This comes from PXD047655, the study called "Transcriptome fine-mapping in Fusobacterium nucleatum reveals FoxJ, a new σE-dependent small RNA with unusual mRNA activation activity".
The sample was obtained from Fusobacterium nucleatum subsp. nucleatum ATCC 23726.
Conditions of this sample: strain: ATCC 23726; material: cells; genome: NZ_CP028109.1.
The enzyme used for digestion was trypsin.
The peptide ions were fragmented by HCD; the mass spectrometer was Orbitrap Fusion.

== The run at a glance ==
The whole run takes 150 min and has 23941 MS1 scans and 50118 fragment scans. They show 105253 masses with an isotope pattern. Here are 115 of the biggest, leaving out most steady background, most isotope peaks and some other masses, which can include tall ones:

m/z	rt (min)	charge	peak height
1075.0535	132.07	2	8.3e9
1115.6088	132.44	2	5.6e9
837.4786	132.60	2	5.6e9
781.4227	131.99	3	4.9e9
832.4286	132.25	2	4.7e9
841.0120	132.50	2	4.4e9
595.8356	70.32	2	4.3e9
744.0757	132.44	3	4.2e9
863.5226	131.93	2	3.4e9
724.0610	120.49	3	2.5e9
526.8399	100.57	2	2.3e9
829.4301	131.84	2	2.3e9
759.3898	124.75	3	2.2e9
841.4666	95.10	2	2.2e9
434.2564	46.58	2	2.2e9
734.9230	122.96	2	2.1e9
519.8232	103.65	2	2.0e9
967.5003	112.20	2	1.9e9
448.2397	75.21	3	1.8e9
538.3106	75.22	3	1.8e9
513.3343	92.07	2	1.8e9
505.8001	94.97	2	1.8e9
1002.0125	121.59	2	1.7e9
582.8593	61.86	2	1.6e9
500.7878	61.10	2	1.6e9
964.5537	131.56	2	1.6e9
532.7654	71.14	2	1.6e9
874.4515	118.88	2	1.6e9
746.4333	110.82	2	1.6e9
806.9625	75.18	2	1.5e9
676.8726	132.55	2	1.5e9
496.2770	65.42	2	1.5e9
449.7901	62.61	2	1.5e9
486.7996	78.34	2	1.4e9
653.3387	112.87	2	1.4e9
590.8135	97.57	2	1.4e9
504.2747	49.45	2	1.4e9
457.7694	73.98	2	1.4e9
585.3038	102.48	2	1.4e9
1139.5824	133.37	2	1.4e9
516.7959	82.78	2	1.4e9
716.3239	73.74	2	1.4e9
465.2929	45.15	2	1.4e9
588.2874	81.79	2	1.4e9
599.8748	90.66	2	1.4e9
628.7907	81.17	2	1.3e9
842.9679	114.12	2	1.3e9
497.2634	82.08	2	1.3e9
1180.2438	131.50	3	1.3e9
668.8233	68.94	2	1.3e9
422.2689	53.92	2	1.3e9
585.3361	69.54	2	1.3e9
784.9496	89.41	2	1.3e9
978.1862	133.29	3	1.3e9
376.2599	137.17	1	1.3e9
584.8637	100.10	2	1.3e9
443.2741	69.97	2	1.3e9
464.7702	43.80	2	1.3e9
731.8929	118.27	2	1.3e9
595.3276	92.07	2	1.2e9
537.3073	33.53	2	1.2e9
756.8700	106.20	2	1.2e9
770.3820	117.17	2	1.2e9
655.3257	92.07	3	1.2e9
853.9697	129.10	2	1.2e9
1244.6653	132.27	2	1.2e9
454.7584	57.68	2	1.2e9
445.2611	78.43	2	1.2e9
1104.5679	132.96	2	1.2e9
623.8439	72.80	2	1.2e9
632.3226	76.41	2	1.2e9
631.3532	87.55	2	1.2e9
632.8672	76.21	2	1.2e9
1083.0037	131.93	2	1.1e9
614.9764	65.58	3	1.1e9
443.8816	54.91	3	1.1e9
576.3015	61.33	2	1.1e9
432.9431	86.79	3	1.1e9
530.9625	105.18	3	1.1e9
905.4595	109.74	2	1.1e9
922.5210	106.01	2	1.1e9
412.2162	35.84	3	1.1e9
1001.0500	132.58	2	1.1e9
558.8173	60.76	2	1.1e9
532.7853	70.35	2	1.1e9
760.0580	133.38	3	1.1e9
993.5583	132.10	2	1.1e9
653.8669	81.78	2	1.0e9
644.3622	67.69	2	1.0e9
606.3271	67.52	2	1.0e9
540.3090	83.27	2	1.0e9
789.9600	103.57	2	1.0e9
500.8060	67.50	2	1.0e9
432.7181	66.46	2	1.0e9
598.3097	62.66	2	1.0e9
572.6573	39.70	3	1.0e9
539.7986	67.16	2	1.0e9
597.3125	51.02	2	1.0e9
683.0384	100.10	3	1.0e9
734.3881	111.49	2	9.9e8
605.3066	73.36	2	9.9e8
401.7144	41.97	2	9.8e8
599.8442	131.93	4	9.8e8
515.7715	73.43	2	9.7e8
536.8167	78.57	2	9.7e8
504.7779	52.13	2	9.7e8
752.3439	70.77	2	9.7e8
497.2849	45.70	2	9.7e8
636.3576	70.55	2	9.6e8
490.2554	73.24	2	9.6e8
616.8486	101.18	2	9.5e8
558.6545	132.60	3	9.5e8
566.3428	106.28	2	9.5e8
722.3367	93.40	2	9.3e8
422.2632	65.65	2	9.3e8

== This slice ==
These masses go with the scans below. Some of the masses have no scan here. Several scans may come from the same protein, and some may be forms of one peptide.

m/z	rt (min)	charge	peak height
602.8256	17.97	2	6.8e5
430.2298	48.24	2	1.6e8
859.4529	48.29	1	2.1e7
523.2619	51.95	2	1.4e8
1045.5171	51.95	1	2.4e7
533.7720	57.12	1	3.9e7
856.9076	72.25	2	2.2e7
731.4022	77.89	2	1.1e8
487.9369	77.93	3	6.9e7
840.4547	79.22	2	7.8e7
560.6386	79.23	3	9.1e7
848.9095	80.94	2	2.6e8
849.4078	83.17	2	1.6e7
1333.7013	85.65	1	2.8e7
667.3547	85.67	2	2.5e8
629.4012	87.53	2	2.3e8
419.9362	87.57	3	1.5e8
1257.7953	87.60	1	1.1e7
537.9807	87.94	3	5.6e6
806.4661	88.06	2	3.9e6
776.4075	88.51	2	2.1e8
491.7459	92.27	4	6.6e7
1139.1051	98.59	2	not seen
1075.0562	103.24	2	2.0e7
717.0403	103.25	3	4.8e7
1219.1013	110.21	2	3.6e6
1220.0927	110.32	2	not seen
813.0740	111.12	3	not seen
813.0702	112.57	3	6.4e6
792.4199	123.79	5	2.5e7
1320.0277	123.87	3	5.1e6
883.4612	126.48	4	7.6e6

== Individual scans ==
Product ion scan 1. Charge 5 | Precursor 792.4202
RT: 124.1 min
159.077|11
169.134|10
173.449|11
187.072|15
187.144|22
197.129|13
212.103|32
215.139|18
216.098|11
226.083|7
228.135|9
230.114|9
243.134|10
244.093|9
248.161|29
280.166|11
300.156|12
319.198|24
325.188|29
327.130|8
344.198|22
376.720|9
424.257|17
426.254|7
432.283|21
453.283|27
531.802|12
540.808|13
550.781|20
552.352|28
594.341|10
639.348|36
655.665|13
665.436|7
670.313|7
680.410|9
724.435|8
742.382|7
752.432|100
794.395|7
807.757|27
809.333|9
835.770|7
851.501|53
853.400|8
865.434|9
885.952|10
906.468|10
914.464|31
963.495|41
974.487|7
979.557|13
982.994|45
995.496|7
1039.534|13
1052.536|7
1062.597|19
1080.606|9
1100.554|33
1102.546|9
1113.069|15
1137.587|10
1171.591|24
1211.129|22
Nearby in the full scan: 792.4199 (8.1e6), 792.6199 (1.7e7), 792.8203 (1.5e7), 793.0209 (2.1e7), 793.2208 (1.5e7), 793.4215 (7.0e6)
Identified fragments:
248.161  y2 +TK
319.198  y3 +A
432.283  y4 +L
906.468  y8
963.495  y9 +G
1100.554  y10 +H
550.781  y10 2+
1171.591  y11 +A
885.952  y17 2+
914.464  y18 2+ +G
982.994  y19 2+ +H
655.665  y19 3+
1039.534  y20 2+ +I
1113.069  y21 2+ +F
742.382  y21 3+
1211.129  y23 2+ +PV
807.757  y23 3+
187.072  b2 +DA
300.156  b3 +I
639.348  b6 +KPN
752.432  b7 +L
376.720  b7 2+
851.501  b8 +V
426.254  b8 2+
979.557  b9 +Q
1080.606  b10 +T
540.808  b10 2+
974.487  y19-NH3 2+
1062.597  b10-H2O
531.802  b10-H2O 2+
159.077  a2
724.435  a7
169.134  internal-PV-CO
187.144  internal-TL-CO
197.129  internal-PV
212.103  internal-PN
215.139  internal-TL
216.098  internal-NT
226.083  internal-EN-H2O
228.135  internal-NL
230.114  internal-QT
243.134  internal-LE
244.093  internal-EN
325.188  internal-PNL
344.198  internal-PVF
424.257  internal-PNLV
453.283  internal-IKPN
594.341  internal-PVFIH
Peptide candidates:
* DAIKPNLVQTLENTPVFIHGGPFANIAHGC[Carbamidomethyl]NSILATK (prob. 0.99)
Protein: Formate--tetrahydrofolate ligase (fhs, Q8RHF4)

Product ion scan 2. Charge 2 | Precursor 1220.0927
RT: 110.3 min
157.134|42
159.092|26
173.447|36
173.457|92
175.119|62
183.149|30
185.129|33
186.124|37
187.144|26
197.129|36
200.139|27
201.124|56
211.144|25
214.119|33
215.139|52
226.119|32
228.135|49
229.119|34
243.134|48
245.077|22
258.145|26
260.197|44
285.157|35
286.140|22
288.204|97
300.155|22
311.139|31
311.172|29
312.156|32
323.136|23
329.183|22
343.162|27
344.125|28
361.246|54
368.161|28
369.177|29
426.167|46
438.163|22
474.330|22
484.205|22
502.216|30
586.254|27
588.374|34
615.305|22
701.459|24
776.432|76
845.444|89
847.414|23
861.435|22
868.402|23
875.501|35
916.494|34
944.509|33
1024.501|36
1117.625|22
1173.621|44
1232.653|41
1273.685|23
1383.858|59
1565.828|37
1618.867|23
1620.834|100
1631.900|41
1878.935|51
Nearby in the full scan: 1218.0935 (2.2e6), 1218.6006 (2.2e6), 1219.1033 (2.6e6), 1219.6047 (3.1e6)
Identified fragments:
260.197  y2 +IK
361.246  y3 +T
474.330  y4 +L
588.374  y5 +N
701.459  y6 +I
185.129  b2 +AI
300.155  b3 +D
157.134  a2
Peptide candidates:
* AIDNN[Deamidated]KTEFDYFYDINLTIK with an M+1 precursor (prob. 0.45)
* AIDN[Deamidated]NKTEFDYFYDINLTIK with an M+1 precursor (prob. 0.35)
Protein: Formate--tetrahydrofolate ligase (fhs, Q8RHF4), if the peptide is right

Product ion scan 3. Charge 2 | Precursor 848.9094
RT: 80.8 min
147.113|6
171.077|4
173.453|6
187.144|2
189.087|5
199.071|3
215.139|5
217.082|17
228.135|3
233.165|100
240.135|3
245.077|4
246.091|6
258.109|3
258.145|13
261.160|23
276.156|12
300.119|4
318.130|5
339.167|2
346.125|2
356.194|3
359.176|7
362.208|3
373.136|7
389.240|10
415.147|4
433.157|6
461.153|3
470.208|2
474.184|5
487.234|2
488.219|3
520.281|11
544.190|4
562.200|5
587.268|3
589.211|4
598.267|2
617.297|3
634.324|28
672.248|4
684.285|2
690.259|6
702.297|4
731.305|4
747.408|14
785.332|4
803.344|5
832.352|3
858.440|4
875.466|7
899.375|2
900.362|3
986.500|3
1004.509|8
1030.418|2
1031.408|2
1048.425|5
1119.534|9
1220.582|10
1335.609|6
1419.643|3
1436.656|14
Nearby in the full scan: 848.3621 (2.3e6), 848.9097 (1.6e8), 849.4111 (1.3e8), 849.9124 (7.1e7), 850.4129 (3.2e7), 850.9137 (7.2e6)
Identified fragments:
147.113  y1 +K
276.156  y2 +E
389.240  y3 +I
520.281  y4 +M
634.324  y5 +N
747.408  y6 +I
875.466  y7 +Q
1004.509  y8 +E
1119.534  y9 +D
1220.582  y10 +T
1335.609  y11 +D
1436.656  y12 +T
261.160  b2 +FI
362.208  b3 +T
258.145  y2-H2O
617.297  y5-NH3
858.440  y7-NH3
986.500  y8-H2O
1419.643  y12-NH3
233.165  a2
187.144  internal-IT-CO
189.087  internal-TD-CO
199.071  internal-TD-H2O
215.139  internal-IT
217.082  internal-TD
228.135  internal-IN
245.077  internal-DE
246.091  internal-NM
258.109  internal-EQ
300.119  internal-TDT-H2O
318.130  internal-TDT
346.125  internal-TDE
356.194  internal-QIN
359.176  internal-INM
373.136  internal-DEQ
433.157  internal-TDTD
461.153  internal-DTDE
474.184  internal-TDEQ
487.234  internal-QINM
488.219  internal-NMIE
Peptide candidates:
* FITDTDEQINMIEK (prob. 0.99)
Protein: Formate--tetrahydrofolate ligase (fhs, Q8RHF4)

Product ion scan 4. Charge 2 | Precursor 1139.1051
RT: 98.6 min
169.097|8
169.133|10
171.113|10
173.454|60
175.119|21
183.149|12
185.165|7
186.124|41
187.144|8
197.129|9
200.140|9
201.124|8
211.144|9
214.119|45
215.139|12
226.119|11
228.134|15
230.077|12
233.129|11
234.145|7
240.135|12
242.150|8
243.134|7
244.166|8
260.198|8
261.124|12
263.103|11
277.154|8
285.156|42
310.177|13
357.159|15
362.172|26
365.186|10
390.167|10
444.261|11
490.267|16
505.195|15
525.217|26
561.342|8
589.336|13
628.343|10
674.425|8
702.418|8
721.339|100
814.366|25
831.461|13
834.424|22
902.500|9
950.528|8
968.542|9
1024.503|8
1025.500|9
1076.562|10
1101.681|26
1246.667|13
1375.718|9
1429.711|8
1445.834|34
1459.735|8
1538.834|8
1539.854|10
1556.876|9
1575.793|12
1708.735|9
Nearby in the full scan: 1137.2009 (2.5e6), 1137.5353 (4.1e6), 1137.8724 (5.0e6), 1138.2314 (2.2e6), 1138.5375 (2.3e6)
Identified fragments:
234.145  y2 +SK
365.186  y3 +M
525.217  y4 +C[Carbamidomethyl]
721.339  y6 +PV
834.424  y7 +L
1076.562  y9 +NK
1246.667  y11 +GL
1375.718  y12 +E
1575.793  y14 +EA
490.267  b4
589.336  b5 +V
702.418  b6 +I
831.461  b7 +E
902.500  b8 +A
1556.876  b14
1429.711  y13-NH3
211.144  b2-NH3
1539.854  b14-NH3
561.342  a5
674.425  a6
285.156  internal-GLN
357.159  internal-PVC[Carbamidomethyl]
362.172  internal-VFD
Peptide candidates:
* KVFDVIEAEGLNKLPVC[Carbamidomethyl]MSK (prob. 0.99)
Protein: Formate--tetrahydrofolate ligase (fhs, Q8RHF4)

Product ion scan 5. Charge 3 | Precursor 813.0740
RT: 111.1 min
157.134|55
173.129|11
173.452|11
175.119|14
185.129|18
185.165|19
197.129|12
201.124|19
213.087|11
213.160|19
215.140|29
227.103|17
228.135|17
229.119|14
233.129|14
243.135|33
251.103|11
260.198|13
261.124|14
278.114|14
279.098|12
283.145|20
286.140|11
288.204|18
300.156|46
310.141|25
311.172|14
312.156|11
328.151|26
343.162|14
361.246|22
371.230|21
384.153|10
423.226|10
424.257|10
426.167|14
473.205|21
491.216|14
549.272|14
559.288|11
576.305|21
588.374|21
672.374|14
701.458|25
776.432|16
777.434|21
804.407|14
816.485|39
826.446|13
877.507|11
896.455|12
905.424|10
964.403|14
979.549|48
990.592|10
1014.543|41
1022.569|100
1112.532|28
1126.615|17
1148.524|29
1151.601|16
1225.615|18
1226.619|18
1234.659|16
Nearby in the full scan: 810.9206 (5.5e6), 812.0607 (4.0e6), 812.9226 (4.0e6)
Identified fragments:
260.198  y2 +IK
361.246  y3 +T
588.374  y5 +NL
701.458  y6 +I
816.485  y7 +D
979.549  y8 +Y
1126.615  y9 +F
185.129  b2 +AI
300.156  b3 +D
1148.524  b10
157.134  a2
343.162  internal-IDN
426.167  internal-FDY
Peptide candidates:
* AIDNNKTEFDYFYDINLTIK (prob. 0.90)
Protein: Formate--tetrahydrofolate ligase (fhs, Q8RHF4)

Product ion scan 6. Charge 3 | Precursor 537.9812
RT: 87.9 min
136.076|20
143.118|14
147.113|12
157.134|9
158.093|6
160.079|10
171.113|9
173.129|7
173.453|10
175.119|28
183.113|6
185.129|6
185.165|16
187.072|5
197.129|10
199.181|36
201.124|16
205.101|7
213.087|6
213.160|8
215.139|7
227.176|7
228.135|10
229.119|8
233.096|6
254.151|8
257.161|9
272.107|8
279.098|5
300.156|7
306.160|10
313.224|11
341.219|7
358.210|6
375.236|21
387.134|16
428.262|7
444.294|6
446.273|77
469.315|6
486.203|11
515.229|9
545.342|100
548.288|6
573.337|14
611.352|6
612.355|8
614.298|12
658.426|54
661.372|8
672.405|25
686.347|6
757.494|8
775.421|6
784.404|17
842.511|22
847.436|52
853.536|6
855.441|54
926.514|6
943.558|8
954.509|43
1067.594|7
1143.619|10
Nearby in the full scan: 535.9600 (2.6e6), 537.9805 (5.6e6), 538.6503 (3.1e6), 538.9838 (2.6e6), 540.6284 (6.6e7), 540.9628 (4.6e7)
Identified fragments:
175.119  y1 +R
375.236  y3 +TV
446.273  y4 +A
545.342  y5 +V
658.426  y6 +I
757.494  y7 +V
1143.619  y11
171.113  b2 +LG
228.135  b3 +G
341.219  b4 +L
469.315  b5 +K
784.404  b8 +PDC
855.441  b9 +A
954.509  b10 +V
1067.594  b11 +I
158.093  y1-NH3
257.161  y2-NH3
358.210  y3-NH3
428.262  y4-H2O
143.118  a2
313.224  a4
926.514  a10
173.129  internal-TV-CO
183.113  internal-TV-H2O
185.165  internal-VI-CO
201.124  internal-TV
213.087  internal-PD
213.160  internal-VI
387.134  internal-PDCA
486.203  internal-PDCAV
Peptide candidates:
* LGGLKPDCAVIVATVR (prob. 0.50)
* LGGIKPDCAVIVATVR (prob. 0.50)
Protein: Formate--tetrahydrofolate ligase (fhs, Q8RHF4)

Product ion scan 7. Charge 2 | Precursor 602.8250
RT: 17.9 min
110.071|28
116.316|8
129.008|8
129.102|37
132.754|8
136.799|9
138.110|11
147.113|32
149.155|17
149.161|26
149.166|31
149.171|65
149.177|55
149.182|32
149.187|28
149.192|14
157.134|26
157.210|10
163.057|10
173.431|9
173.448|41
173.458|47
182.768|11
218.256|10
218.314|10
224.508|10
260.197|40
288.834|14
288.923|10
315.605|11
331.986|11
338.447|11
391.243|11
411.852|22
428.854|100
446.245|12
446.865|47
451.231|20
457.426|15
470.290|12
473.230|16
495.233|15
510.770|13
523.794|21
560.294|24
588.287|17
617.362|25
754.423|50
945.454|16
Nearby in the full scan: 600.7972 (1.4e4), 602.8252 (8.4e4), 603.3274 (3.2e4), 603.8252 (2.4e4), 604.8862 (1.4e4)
Identified fragments:
147.113  y1 +K
260.197  y2 +L
617.362  y6
754.423  y7 +H
446.245  y8 2+ +H
510.770  y9 2+ +E
451.231  b4
588.287  b5 +H
945.454  b9
473.230  b9 2+
129.102  y1-H2O
157.134  a2
560.294  a5
110.071  imm(H)
Peptide candidates:
* ALEHHGKGDLK (prob. 0.95)
Protein: Formate--tetrahydrofolate ligase (fhs, Q8RHF4)

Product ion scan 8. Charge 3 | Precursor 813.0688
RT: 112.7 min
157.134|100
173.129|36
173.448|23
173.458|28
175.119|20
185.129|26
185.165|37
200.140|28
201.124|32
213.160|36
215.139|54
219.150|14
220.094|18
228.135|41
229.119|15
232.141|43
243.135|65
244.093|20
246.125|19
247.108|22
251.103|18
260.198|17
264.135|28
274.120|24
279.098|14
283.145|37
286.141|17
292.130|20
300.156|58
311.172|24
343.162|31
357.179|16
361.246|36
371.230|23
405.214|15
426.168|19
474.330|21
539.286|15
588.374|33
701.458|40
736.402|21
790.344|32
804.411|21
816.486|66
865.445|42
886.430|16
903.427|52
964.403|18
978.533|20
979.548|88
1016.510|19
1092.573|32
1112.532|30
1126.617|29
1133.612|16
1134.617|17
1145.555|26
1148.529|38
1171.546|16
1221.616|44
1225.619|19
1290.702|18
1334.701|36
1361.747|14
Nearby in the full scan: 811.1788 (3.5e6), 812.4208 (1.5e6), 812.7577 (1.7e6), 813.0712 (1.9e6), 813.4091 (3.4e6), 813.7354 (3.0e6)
The same precursor as scan 5, but 2 min later. Recurring here: scan 5's b10, y2, y3, y5, y6, y7, y8 and y9.
Identified fragments:
260.198  y2 +IK
361.246  y3 +T
474.330  y4 +L
588.374  y5 +N
701.458  y6 +I
816.486  y7 +D
979.548  y8 +Y
1126.617  y9 +F
185.129  b2 +AI
300.156  b3 +D
886.430  b8
1148.529  b10 +FD
157.134  a2
343.162  internal-IDN
426.168  internal-FDY
Peptide candidates:
* AIDNNKTEFDYFYDINLTIK (prob. 0.99)
Protein: Formate--tetrahydrofolate ligase (fhs, Q8RHF4)

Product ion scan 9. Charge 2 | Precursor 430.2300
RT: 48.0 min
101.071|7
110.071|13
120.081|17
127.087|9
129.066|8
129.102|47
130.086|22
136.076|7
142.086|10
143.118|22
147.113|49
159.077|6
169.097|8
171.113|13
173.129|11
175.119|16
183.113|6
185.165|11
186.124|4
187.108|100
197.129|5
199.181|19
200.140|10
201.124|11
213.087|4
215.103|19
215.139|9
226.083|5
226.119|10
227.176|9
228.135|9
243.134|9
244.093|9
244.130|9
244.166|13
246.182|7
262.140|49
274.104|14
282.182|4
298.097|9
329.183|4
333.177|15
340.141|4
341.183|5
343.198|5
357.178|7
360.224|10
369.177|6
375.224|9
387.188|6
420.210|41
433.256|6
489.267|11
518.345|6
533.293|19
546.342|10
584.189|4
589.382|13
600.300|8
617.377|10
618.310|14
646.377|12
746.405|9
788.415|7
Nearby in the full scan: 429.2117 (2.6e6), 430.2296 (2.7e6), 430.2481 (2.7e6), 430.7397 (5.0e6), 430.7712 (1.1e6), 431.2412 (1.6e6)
Identified fragments:
147.113  y1 +K
262.140  y2 +D
375.224  y3 +L
489.267  y4 +N
618.310  y5 +E
788.415  y7 +GL
129.066  b2 +AG
129.102  y1-H2O
130.086  y1-NH3
244.130  y2-H2O
600.300  y5-H2O
101.071  a2
357.178  internal-LEN
Peptide candidates:
* AGLENLDK (prob. 0.99)
Protein: Formate--tetrahydrofolate ligase (fhs, Q8RHF4)
Looks chimeric with: DVIISADK, charge 2, m/z 430.74; its peaks: b2 215.103, y3 333.177, y4 420.210, y5 533.293, y6 646.377

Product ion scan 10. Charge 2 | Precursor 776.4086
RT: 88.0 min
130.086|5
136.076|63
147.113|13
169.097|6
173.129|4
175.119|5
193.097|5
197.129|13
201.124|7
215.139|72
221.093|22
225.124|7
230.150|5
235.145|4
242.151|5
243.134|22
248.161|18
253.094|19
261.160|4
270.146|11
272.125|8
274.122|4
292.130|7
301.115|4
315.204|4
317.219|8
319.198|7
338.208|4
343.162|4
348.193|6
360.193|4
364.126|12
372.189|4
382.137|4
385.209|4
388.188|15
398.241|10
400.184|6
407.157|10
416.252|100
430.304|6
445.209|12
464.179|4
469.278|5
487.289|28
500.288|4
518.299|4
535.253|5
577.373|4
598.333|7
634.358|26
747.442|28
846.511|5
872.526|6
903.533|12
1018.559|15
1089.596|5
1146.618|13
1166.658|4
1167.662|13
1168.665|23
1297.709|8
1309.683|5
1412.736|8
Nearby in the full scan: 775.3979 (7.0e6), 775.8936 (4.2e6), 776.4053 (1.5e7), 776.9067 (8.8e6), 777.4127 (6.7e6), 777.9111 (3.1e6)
Identified fragments:
147.113  y1 +K
248.161  y2 +T
319.198  y3 +A
416.252  y4 +P
487.289  y5 +A
634.358  y6 +F
747.442  y7 +I
846.511  y8 +V
903.533  y9 +G
1018.559  y10 +D
1089.596  y11 +A
1146.618  y12 +G
1309.683  y13 +Y
243.134  b2 +EI
130.086  y1-NH3
230.150  y2-H2O
398.241  y4-H2O
469.278  y5-H2O
225.124  b2-H2O
388.188  b3-H2O
445.209  b4-H2O
215.139  a2
169.097  internal-AP
193.097  internal-YG-CO
221.093  internal-YG
261.160  internal-IF
270.146  internal-PAT
272.125  internal-DGV
292.130  internal-YGA
301.115  internal-GADG
343.162  internal-ADGV
385.209  internal-DGVI
407.157  internal-YGAD
136.076  imm(Y)
Peptide candidates:
* EIYGADGVIFAPATK (prob. 0.99)
Protein: Formate--tetrahydrofolate ligase (fhs, Q8RHF4)

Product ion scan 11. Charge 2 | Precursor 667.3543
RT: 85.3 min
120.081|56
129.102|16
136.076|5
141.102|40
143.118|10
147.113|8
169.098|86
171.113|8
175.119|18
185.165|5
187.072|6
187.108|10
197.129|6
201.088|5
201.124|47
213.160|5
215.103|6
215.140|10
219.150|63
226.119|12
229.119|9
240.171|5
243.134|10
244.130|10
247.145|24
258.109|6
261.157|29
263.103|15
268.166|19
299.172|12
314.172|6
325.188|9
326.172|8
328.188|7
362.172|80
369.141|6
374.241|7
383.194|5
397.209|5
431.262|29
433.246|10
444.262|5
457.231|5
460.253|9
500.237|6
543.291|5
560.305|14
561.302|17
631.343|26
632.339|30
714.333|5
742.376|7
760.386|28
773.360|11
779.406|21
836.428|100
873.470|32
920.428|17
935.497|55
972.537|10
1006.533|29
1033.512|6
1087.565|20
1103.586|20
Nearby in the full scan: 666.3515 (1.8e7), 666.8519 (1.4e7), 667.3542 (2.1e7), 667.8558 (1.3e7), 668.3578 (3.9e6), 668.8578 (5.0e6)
Identified fragments:
147.113  y1 +K
261.157  y2 +N
374.241  y3 +L
431.262  y4 +G
560.305  y5 +E
631.343  y6 +A
760.386  y7 +E
873.470  y8 +I
972.537  y9 +V
1087.565  y10 +D
247.145  b2 +VF
362.172  b3 +D
129.102  y1-H2O
244.130  y2-NH3
742.376  y7-H2O
219.150  a2
258.109  internal-AEG
314.172  internal-IEA
328.188  internal-DVI
457.231  internal-DVIE
120.081  imm(F)
Peptide candidates:
* VFDVIEAEGLNK (prob. 0.99)
Protein: Formate--tetrahydrofolate ligase (fhs, Q8RHF4)
Looks chimeric with: DIPAVGFATGVER, charge 2, m/z 666.35; its peaks: y1 175.119, b2 229.119, b3 326.172, b4 397.209, y4 460.253, y5 561.302, y6 632.339, y7 779.406, y8 836.428, y9 935.497, y10 1006.533, y11 1103.586

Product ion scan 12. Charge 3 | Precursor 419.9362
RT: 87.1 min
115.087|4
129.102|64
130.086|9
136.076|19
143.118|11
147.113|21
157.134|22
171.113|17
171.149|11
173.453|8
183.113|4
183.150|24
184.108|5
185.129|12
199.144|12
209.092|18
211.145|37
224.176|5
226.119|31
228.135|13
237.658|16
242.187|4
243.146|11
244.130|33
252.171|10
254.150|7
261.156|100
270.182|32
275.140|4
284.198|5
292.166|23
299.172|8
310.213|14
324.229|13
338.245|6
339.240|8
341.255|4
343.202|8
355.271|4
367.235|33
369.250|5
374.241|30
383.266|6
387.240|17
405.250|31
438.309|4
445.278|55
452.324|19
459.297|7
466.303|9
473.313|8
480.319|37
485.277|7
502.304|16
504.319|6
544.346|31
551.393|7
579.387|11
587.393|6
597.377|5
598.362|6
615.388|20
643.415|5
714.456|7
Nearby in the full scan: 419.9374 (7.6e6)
Identified fragments:
147.113  y1 +K
261.156  y2 +N
374.241  y3 +I
445.278  y4 +A
544.346  y5 +V
643.415  y6 +V
292.166  b2 +YK
405.250  b3 +L
502.304  b4 +P
615.388  b5 +L
714.456  b6 +V
129.102  y1-H2O
130.086  y1-NH3
243.146  y2-H2O
244.130  y2-NH3
275.140  b2-NH3
387.240  b3-H2O
485.277  b4-NH3
597.377  b5-H2O
598.362  b5-NH3
587.393  a5
143.118  internal-VA-CO
157.134  internal-AI-CO
171.113  internal-VA
171.149  internal-VV-CO
183.150  internal-LP-CO
185.129  internal-AI
199.144  internal-VV
211.145  internal-LP
228.135  internal-IN
242.187  internal-KL
270.182  internal-VVA
284.198  internal-VAI
299.172  internal-AIN
310.213  internal-PLV
324.229  internal-LPL
339.240  internal-KLP
383.266  internal-LVVA
452.324  internal-KLPL
480.319  internal-PLVVA
136.076  imm(Y)
Peptide candidates:
* YKLPLVVAINK (prob. 0.99)
Protein: Formate--tetrahydrofolate ligase (fhs, Q8RHF4)

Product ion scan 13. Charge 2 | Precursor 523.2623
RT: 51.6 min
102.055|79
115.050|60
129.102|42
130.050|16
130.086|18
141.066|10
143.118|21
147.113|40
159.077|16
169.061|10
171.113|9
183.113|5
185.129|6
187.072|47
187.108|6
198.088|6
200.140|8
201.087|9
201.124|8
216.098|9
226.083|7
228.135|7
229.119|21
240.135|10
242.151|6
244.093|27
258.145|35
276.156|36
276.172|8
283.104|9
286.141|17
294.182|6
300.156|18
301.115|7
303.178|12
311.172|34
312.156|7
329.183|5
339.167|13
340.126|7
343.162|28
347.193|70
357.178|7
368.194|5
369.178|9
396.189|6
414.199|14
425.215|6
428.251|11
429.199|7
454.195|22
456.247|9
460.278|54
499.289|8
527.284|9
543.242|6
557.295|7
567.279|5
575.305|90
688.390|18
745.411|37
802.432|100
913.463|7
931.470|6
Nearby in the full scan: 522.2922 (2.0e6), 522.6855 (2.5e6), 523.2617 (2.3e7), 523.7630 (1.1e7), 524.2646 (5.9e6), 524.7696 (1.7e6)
Identified fragments:
147.113  y1 +K
276.156  y2 +E
347.193  y3 +A
460.278  y4 +L
575.305  y5 +D
688.390  y6 +I
745.411  y7 +G
802.432  y8 +G
931.470  y9 +E
115.050  b2 +GG
244.093  b3 +E
301.115  b4 +G
129.102  y1-H2O
130.086  y1-NH3
258.145  y2-H2O
329.183  y3-H2O
557.295  y5-H2O
913.463  y9-H2O
226.083  b3-H2O
283.104  b4-H2O
340.126  b5-H2O
216.098  a3
143.118  internal-GI-CO
159.077  internal-GE-CO
169.061  internal-GE-H2O
171.113  internal-GI
185.129  internal-LA
187.072  internal-GE
201.087  internal-AE
201.124  internal-ID-CO
228.135  internal-GGI
229.119  internal-ID
286.141  internal-GID
300.156  internal-DLA
343.162  internal-GGID
357.178  internal-EGGI
429.199  internal-DLAE
102.055  imm(E)
Peptide candidates:
* GGEGGIDLAEK (prob. 0.99)
Protein: Formate--tetrahydrofolate ligase (fhs, Q8RHF4)

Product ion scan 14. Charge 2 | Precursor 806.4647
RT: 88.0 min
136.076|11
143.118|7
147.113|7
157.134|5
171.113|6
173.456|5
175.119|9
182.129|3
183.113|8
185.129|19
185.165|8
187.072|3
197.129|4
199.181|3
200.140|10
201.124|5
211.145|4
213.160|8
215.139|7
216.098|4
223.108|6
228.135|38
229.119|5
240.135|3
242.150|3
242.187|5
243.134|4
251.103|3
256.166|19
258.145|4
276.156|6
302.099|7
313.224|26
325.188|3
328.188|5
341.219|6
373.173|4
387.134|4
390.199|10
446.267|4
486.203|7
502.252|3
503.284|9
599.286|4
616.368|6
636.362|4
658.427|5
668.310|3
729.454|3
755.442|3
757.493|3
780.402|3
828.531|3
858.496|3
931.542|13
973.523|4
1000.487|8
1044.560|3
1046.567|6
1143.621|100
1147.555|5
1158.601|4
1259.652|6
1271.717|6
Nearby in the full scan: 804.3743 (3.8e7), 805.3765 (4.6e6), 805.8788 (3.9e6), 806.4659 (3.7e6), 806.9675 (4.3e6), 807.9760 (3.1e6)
Identified fragments:
175.119  y1 +R
658.427  y6
757.493  y7 +V
828.531  y8 +A
931.542  y9 +C
1046.567  y10 +D
1143.621  y11 +P
1271.717  y12 +K
636.362  y12 2+
171.113  b2 +LG
228.135  b3 +G
341.219  b4 +L
143.118  a2
200.140  a3
313.224  a4
183.113  internal-TV-H2O
185.165  internal-VI-CO
201.124  internal-TV
213.160  internal-VI
242.187  internal-LK
387.134  internal-PDCA
486.203  internal-PDCAV
599.286  internal-PDCAVI
Peptide candidates:
* LGGLKPDCAVIVATVR (prob. 0.50)
* LGGIKPDCAVIVATVR (prob. 0.50)
Protein: Formate--tetrahydrofolate ligase (fhs, Q8RHF4)

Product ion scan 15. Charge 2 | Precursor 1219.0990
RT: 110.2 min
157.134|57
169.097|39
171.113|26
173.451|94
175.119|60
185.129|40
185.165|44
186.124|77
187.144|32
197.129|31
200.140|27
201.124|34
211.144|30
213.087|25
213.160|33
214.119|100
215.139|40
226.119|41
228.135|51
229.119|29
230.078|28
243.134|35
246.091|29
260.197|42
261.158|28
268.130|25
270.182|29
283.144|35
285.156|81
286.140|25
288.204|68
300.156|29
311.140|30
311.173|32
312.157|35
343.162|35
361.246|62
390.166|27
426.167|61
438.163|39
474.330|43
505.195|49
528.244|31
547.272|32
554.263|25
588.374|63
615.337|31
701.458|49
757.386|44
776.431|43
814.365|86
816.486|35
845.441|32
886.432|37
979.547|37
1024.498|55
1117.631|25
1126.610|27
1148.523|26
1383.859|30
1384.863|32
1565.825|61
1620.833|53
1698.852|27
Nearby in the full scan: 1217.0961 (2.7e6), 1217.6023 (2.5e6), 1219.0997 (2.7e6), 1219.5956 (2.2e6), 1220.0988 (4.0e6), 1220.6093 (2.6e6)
The same neutral mass as scan 8, at another charge, but 2 min earlier. Recurring here: that scan's y2, y3, y4, y5, y6, y7, y8 and y9.
Identified fragments:
260.197  y2 +IK
361.246  y3 +T
474.330  y4 +L
588.374  y5 +N
701.458  y6 +I
816.486  y7 +D
979.547  y8 +Y
1126.610  y9 +F
185.129  b2 +AI
300.156  b3 +D
528.244  b5 +NN
757.386  b7 +KT
886.432  b8 +E
1148.523  b10 +FD
157.134  a2
343.162  internal-IDN
426.167  internal-FDY
Peptide candidates:
* AIDNNKTEFDYFYDINLTIK (prob. 0.99)
Protein: Formate--tetrahydrofolate ligase (fhs, Q8RHF4)

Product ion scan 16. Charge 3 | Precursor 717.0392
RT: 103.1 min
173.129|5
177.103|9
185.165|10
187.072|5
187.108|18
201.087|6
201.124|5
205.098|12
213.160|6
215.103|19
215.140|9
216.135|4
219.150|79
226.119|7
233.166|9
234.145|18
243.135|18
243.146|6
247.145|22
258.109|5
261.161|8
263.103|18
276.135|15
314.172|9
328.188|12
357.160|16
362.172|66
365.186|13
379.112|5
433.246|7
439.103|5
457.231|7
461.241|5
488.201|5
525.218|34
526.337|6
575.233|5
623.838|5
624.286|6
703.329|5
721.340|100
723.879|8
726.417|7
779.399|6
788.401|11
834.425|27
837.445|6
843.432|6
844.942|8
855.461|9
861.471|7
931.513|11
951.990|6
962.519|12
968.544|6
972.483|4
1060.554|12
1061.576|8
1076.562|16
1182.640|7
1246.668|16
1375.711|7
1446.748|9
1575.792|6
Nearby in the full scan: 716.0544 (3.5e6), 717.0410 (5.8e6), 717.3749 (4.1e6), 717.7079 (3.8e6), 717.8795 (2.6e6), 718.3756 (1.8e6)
Relative to scan 4, this peptide measures about 128.10 Da lighter. The peaks in common include scan 4's y3, y4, y6, y7, y9, y11, y12 and y14. Moved by the same mass: scan 4's b4 to 362.172 (b3 here), b5 to 461.241 (b4 here).
Identified fragments:
234.145  y2 +SK
365.186  y3 +M
525.218  y4 +C[Carbamidomethyl]
624.286  y5 +V
721.340  y6 +P
834.425  y7 +L
962.519  y8 +K
1076.562  y9 +N
1246.668  y11 +GL
623.838  y11 2+
1375.711  y12 +E
1446.748  y13 +A
723.879  y13 2+
1575.792  y14 +E
788.401  y14 2+
844.942  y15 2+ +I
951.990  y17 2+ +DV
247.145  b2 +VF
362.172  b3 +D
461.241  b4 +V
216.135  y2-H2O
703.329  y6-H2O
779.399  y14-H2O 2+
219.150  a2
433.246  a4
185.165  internal-VI-CO
187.072  internal-EG
187.108  internal-DV-CO
201.087  internal-EA
213.160  internal-VI
215.103  internal-DV
215.140  internal-IE-CO
243.135  internal-IE
243.146  internal-NK
258.109  internal-AEG
263.103  internal-FD
314.172  internal-IEA
328.188  internal-DVI
357.160  internal-PVC[Carbamidomethyl]
379.112  internal-C[Carbamidomethyl]MS
457.231  internal-DVIE
488.201  internal-PVC[Carbamidomethyl]M
575.233  internal-PVC[Carbamidomethyl]MS
Peptide candidates:
* VFDVIEAEGLNKLPVC[Carbamidomethyl]MSK (prob. 0.99)
Protein: Formate--tetrahydrofolate ligase (fhs, Q8RHF4)

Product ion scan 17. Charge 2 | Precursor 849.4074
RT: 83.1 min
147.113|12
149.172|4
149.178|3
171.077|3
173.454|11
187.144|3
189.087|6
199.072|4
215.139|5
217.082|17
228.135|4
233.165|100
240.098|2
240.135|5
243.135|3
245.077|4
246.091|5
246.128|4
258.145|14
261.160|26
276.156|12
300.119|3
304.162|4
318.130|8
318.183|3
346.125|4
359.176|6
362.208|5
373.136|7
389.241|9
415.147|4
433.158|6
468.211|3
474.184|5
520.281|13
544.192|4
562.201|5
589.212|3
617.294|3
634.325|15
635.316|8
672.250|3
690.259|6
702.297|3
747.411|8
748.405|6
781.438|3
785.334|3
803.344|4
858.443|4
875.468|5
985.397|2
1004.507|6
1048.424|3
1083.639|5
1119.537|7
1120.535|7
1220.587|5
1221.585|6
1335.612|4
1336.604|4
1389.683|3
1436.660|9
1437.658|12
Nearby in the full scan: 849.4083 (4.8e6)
Identified fragments:
147.113  y1 +K
276.156  y2 +E
389.241  y3 +I
520.281  y4 +M
634.325  y5 +N
747.411  y6 +I
875.468  y7 +Q
1004.507  y8 +E
1119.537  y9 +D
1220.587  y10 +T
1335.612  y11 +D
1436.660  y12 +T
261.160  b2 +FI
362.208  b3 +T
258.145  y2-H2O
617.294  y5-NH3
858.443  y7-NH3
233.165  a2
187.144  internal-IT-CO
189.087  internal-TD-CO
199.072  internal-TD-H2O
215.139  internal-IT
217.082  internal-TD
228.135  internal-IN
243.135  internal-IE
245.077  internal-DE
246.091  internal-NM
300.119  internal-TDT-H2O
318.130  internal-TDT
346.125  internal-TDE
359.176  internal-INM
373.136  internal-DEQ
433.158  internal-TDTD
474.184  internal-TDEQ
1120.535  y9 iso1
1221.585  y10 iso1
1336.604  y11 iso1
1437.658  y12 iso1
Peptide candidates:
* FITDTDEQINMIEK with an M+1 precursor (prob. 0.90)
Protein: Formate--tetrahydrofolate ligase (fhs, Q8RHF4)

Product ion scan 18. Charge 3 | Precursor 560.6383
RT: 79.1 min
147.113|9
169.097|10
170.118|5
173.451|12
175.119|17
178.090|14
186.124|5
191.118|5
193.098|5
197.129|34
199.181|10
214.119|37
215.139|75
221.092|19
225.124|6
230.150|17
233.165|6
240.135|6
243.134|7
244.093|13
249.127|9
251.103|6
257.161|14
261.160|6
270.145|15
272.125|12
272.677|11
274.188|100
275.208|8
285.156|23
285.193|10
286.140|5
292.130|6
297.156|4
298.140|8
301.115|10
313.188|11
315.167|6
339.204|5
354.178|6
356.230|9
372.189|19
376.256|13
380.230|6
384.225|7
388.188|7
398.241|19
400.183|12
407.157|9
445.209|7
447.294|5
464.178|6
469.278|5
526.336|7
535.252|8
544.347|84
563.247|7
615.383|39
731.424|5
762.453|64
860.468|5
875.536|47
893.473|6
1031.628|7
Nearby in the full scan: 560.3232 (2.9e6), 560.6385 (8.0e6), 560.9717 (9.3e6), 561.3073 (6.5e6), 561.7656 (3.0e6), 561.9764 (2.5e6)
Compared with scan 10, this peptide measures about 128.09 Da heavier. Recurring here: that scan's b2 and y1. Moved by the same mass: scan 10's y2 to 376.256 (y3 here), y3 to 447.294 (y4 here), y4 to 544.347 (y5 here), y5 to 615.383 (y6 here), y6 to 762.453 (y7 here).
Identified fragments:
147.113  y1 +K
275.208  y2 +K
376.256  y3 +T
447.294  y4 +A
544.347  y5 +P
272.677  y5 2+
615.383  y6 +A
762.453  y7 +F
875.536  y8 +I
1031.628  y10 +GV
243.134  b2 +EI
526.336  y5-H2O
225.124  b2-H2O
388.188  b3-H2O
445.209  b4-H2O
215.139  a2
169.097  internal-AP
193.098  internal-YG-CO
221.092  internal-YG
230.150  internal-TK
233.165  internal-IF-CO
240.135  internal-APA
244.093  internal-GAD
261.160  internal-IF
270.145  internal-PAT
272.125  internal-DGV
292.130  internal-YGA
301.115  internal-GADG
398.241  internal-PATK
407.157  internal-YGAD
Peptide candidates:
* EIYGADGVIFAPATKK (prob. 0.99)
Protein: Formate--tetrahydrofolate ligase (fhs, Q8RHF4)

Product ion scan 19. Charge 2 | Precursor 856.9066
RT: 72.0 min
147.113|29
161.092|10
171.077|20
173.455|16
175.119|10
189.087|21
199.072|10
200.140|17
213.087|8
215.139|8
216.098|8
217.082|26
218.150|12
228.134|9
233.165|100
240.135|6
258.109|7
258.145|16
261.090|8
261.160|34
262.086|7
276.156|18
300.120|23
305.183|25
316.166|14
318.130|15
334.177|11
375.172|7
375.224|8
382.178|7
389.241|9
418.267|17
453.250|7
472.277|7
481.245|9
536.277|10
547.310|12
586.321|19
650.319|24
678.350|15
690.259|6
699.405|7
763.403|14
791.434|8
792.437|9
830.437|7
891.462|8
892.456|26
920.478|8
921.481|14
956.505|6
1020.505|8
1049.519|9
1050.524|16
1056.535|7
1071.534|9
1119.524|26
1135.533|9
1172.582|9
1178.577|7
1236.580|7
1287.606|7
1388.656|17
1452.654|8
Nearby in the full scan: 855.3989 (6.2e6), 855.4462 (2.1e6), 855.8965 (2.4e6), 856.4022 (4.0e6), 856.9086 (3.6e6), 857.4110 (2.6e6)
Relative to scan 3, the neutral mass is about 15.99 Da heavier. Shared peaks include scan 3's b2, y1, y2 and y3. Moved by the same mass: scan 3's y4 to 536.277, y5 to 650.319, y6 to 763.403, y7 to 891.462, y8 to 1020.505.
Identified fragments:
147.113  y1 +K
276.156  y2 +E
389.241  y3 +I
536.277  y4 +M[Oxidation]
650.319  y5 +N
763.403  y6 +I
891.462  y7 +Q
1020.505  y8 +E
1135.533  y9 +D
1236.580  y10 +T
1452.654  y12 +TD
261.160  b2 +FI
258.145  y2-H2O
472.277  y4-CH4SO
586.321  y5-CH4SO
699.405  y6-CH4SO
956.505  y8-CH4SO
1071.534  y9-CH4SO
1172.582  y10-CH4SO
1287.606  y11-CH4SO
1388.656  y12-CH4SO
233.165  a2
375.172  internal-INM[Oxidation]
Peptide candidates:
* FITDTDEQINM[Oxidation]IEK (prob. 0.99)
Protein: Formate--tetrahydrofolate ligase (fhs, Q8RHF4)
Looks chimeric with: TSETNQEEIMELSAK, charge 2, m/z 855.40; its peaks: b2 189.087, y2 218.150, y3 305.183, b3 318.130, y4 418.267, y5 547.310, y6 678.350, y7 791.434, y8 920.478, y9 1049.519

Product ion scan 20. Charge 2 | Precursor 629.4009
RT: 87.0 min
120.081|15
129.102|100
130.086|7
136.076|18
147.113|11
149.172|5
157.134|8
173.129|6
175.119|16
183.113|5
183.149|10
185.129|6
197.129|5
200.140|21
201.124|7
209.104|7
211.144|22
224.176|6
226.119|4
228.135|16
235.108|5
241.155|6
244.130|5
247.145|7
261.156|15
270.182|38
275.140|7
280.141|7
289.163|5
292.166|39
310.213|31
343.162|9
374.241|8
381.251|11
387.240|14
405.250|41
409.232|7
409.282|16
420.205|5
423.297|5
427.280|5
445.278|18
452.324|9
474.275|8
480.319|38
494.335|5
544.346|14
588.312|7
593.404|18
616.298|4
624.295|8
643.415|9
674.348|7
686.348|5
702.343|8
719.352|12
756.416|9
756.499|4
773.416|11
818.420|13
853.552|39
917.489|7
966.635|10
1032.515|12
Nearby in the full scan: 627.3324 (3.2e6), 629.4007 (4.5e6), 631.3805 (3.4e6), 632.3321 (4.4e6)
The same neutral mass as scan 12, at another charge and at about the same time. Recurring here: scan 12's b2, b3, y1, y2, y3, y4, y5 and y6.
Identified fragments:
147.113  y1 +K
261.156  y2 +N
374.241  y3 +I
445.278  y4 +A
544.346  y5 +V
643.415  y6 +V
756.499  y7 +L
853.552  y8 +P
427.280  y8 2+
966.635  y9 +L
292.166  b2 +YK
405.250  b3 +L
129.102  y1-H2O
130.086  y1-NH3
244.130  y2-NH3
275.140  b2-NH3
387.240  b3-H2O
270.182  internal-VVA
310.213  internal-PLV
409.282  internal-PLVV
423.297  internal-LPLV
452.324  internal-KLPL
480.319  internal-PLVVA
593.404  internal-PLVVAI
136.076  imm(Y)
Peptide candidates:
* YKLPLVVAINK (prob. 0.99)
Protein: Formate--tetrahydrofolate ligase (fhs, Q8RHF4)

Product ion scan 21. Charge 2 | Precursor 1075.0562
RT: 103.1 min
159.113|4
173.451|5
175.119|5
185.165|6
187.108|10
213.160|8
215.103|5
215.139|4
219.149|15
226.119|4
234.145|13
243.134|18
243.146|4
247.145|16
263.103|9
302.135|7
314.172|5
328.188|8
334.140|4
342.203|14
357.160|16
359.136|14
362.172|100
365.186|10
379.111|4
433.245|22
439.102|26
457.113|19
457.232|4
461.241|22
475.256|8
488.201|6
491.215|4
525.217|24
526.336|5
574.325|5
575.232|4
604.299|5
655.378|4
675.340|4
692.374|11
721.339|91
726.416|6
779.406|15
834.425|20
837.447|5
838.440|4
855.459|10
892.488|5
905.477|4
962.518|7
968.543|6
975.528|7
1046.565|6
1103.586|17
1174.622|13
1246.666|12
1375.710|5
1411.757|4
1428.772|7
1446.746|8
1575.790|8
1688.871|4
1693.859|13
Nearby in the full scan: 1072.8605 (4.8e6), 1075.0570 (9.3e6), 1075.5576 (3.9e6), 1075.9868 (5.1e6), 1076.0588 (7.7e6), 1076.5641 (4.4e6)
Same neutral mass as scan 16, at another charge and at about the same time. Recurring here: that scan's y4, y6, y7, y8, y11, y12, y13 and y14.
Identified fragments:
234.145  y2 +SK
365.186  y3 +M
525.217  y4 +C[Carbamidomethyl]
721.339  y6 +PV
834.425  y7 +L
962.518  y8 +K
1246.666  y11 +GLN
1375.710  y12 +E
1446.746  y13 +A
1575.790  y14 +E
1688.871  y15 +I
247.145  b2 +VF
362.172  b3 +D
461.241  b4 +V
574.325  b5 +I
1428.772  b13
1411.757  b13-NH3
219.149  a2
433.245  a4
185.165  internal-VI-CO
187.108  internal-DV-CO
213.160  internal-VI
215.103  internal-DV
215.139  internal-IE-CO
243.134  internal-IE
243.146  internal-NK
263.103  internal-FD
314.172  internal-IEA
328.188  internal-DVI
342.203  internal-VIE
357.160  internal-PVC[Carbamidomethyl]
379.111  internal-C[Carbamidomethyl]MS
457.232  internal-DVIE
475.256  internal-FDVI
488.201  internal-PVC[Carbamidomethyl]M
575.232  internal-PVC[Carbamidomethyl]MS
Peptide candidates:
* VFDVIEAEGLNKLPVC[Carbamidomethyl]MSK (prob. 0.99)
Protein: Formate--tetrahydrofolate ligase (fhs, Q8RHF4)

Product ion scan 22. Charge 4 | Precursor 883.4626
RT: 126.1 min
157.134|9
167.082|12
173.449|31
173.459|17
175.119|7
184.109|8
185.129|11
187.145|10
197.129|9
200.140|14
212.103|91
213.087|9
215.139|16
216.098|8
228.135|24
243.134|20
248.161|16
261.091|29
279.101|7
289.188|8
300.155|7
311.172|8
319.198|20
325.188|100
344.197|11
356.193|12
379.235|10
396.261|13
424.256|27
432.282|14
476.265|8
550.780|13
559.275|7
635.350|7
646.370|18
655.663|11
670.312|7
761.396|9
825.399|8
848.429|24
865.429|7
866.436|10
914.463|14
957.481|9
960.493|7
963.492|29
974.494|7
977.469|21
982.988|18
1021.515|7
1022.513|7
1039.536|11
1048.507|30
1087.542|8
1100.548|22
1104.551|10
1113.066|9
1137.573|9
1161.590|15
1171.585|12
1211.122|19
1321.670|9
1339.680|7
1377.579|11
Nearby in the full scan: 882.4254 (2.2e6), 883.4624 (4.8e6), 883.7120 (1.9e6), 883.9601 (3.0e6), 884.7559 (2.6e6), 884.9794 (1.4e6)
Relative to scan 1, the neutral mass is about 427.24 Da lighter. The peaks in common include that scan's y10 2+, y11, y18 2+, y19 2+, y19 3+, y20 2+, y21 2+ and y23 2+. Shifted by that mass: that scan's b6 to 212.103 (b2 here), b7 to 325.188 (b3 here), b8 to 424.256 (b4 here).
Identified fragments:
248.161  y2 +TK
319.198  y3 +A
432.282  y4 +L
963.492  y9
1100.548  y10 +H
550.780  y10 2+
1171.585  y11 +A
914.463  y18 2+
982.988  y19 2+ +H
655.663  y19 3+
1039.536  y20 2+ +I
1113.066  y21 2+ +F
1211.122  y23 2+ +PV
212.103  b2 +PN
325.188  b3 +L
424.256  b4 +V
848.429  y16-H2O 2+
1104.551  y21-NH3 2+
635.350  b6-H2O
184.109  a2
396.261  a4
157.134  internal-IA-CO
185.129  internal-IA
187.145  internal-TL-CO
197.129  internal-PV
200.140  internal-NL-CO
215.139  internal-TL
216.098  internal-NT
228.135  internal-NL
243.134  internal-LE
344.197  internal-PVF
Peptide candidates:
* PNLVQTLENTPVFIHGGPFANIAHGC[Carbamidomethyl]NSILATK (prob. 0.90)
Protein: Formate--tetrahydrofolate ligase (fhs, Q8RHF4)

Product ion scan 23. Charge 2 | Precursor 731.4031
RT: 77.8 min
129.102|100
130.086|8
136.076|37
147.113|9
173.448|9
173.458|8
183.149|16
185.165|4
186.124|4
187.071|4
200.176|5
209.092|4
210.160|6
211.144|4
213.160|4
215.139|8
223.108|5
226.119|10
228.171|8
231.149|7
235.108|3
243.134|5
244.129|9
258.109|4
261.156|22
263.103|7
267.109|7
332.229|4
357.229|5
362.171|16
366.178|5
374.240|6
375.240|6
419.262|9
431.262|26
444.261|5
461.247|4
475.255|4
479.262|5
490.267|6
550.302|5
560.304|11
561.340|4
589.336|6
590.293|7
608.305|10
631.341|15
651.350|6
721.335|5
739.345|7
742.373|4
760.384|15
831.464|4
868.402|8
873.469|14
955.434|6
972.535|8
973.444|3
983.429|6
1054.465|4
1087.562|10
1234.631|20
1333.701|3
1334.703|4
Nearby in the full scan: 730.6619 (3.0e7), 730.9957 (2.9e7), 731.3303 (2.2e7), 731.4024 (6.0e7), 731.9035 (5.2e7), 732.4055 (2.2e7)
Against scan 11, the neutral mass is about 128.10 Da heavier. The peaks in common include scan 11's y3, y4, y5, y6, y7, y8, y9 and y10. Shifted by that mass: scan 11's b2 to 375.240 (b3 here), b3 to 490.267 (b4 here).
Identified fragments:
147.113  y1 +K
261.156  y2 +N
374.240  y3 +L
431.262  y4 +G
560.304  y5 +E
631.341  y6 +A
760.384  y7 +E
873.469  y8 +I
972.535  y9 +V
1087.562  y10 +D
1234.631  y11 +F
1333.701  y12 +V
228.171  b2 +KV
375.240  b3 +F
490.267  b4 +D
589.336  b5 +V
831.464  b7 +IE
129.102  y1-H2O
130.086  y1-NH3
244.129  y2-NH3
742.373  y7-H2O
210.160  b2-H2O
211.144  b2-NH3
357.229  b3-H2O
200.176  a2
561.340  a5
258.109  internal-AEG
362.171  internal-VFD
475.255  internal-FDVI
1334.703  y12 iso1
Peptide candidates:
* KVFDVIEAEGLNK (prob. 0.99)
Protein: Formate--tetrahydrofolate ligase (fhs, Q8RHF4)

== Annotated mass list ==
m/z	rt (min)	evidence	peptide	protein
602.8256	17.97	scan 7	ALEHHGKGDLK	fhs
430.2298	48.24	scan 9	AGLENLDK	fhs
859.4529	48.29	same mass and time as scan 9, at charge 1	AGLENLDK	fhs
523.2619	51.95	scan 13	GGEGGIDLAEK	fhs
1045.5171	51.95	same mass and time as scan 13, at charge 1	GGEGGIDLAEK	fhs
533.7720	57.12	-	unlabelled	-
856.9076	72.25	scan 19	FITDTDEQINM[Oxidation]IEK	fhs
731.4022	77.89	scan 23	KVFDVIEAEGLNK	fhs
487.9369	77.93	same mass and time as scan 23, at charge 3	KVFDVIEAEGLNK	fhs
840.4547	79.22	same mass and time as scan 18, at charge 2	EIYGADGVIFAPATKK	fhs
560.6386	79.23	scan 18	EIYGADGVIFAPATKK	fhs
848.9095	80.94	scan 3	FITDTDEQINMIEK	fhs
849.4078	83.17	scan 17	FITDTDEQINMIEK with an M+1 precursor	fhs
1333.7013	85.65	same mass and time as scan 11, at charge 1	VFDVIEAEGLNK	fhs
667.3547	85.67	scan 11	VFDVIEAEGLNK	fhs
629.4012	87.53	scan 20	YKLPLVVAINK	fhs
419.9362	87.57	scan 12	YKLPLVVAINK	fhs
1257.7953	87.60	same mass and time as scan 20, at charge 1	YKLPLVVAINK	fhs
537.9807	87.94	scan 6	LGGLKPDCAVIVATVR (I or L uncertain)	fhs
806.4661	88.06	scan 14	LGGLKPDCAVIVATVR (I or L uncertain)	fhs
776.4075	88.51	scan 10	EIYGADGVIFAPATK	fhs
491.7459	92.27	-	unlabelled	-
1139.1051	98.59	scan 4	KVFDVIEAEGLNKLPVC[Carbamidomethyl]MSK	fhs
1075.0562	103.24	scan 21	VFDVIEAEGLNKLPVC[Carbamidomethyl]MSK	fhs
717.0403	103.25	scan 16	VFDVIEAEGLNKLPVC[Carbamidomethyl]MSK	fhs
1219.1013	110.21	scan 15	AIDNNKTEFDYFYDINLTIK	fhs
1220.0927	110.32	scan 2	AIDNN[Deamidated]KTEFDYFYDINLTIK with an M+1 precursor (only a guess)	fhs, if the peptide is right
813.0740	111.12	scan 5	AIDNNKTEFDYFYDINLTIK	fhs
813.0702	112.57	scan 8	AIDNNKTEFDYFYDINLTIK	fhs
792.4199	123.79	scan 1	DAIKPNLVQTLENTPVFIHGGPFANIAHGC[Carbamidomethyl]NSILATK	fhs
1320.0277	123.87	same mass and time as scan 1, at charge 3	DAIKPNLVQTLENTPVFIHGGPFANIAHGC[Carbamidomethyl]NSILATK	fhs
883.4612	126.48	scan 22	PNLVQTLENTPVFIHGGPFANIAHGC[Carbamidomethyl]NSILATK	fhs

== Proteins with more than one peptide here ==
- Scans 1, 3, 4, 5, 6, 7, 8, 9, 10, 11, 12, 13, 14, 15, 16, 17, 18, 19, 20, 21, 22 and 23: 15 peptides of Formate--tetrahydrofolate ligase (fhs, Q8RHF4). These scans cover residues 248-284, 315-349, 358-382, 400-410, 414-433 and 442-476 of its 544 residues. Scan 2 may belong here too.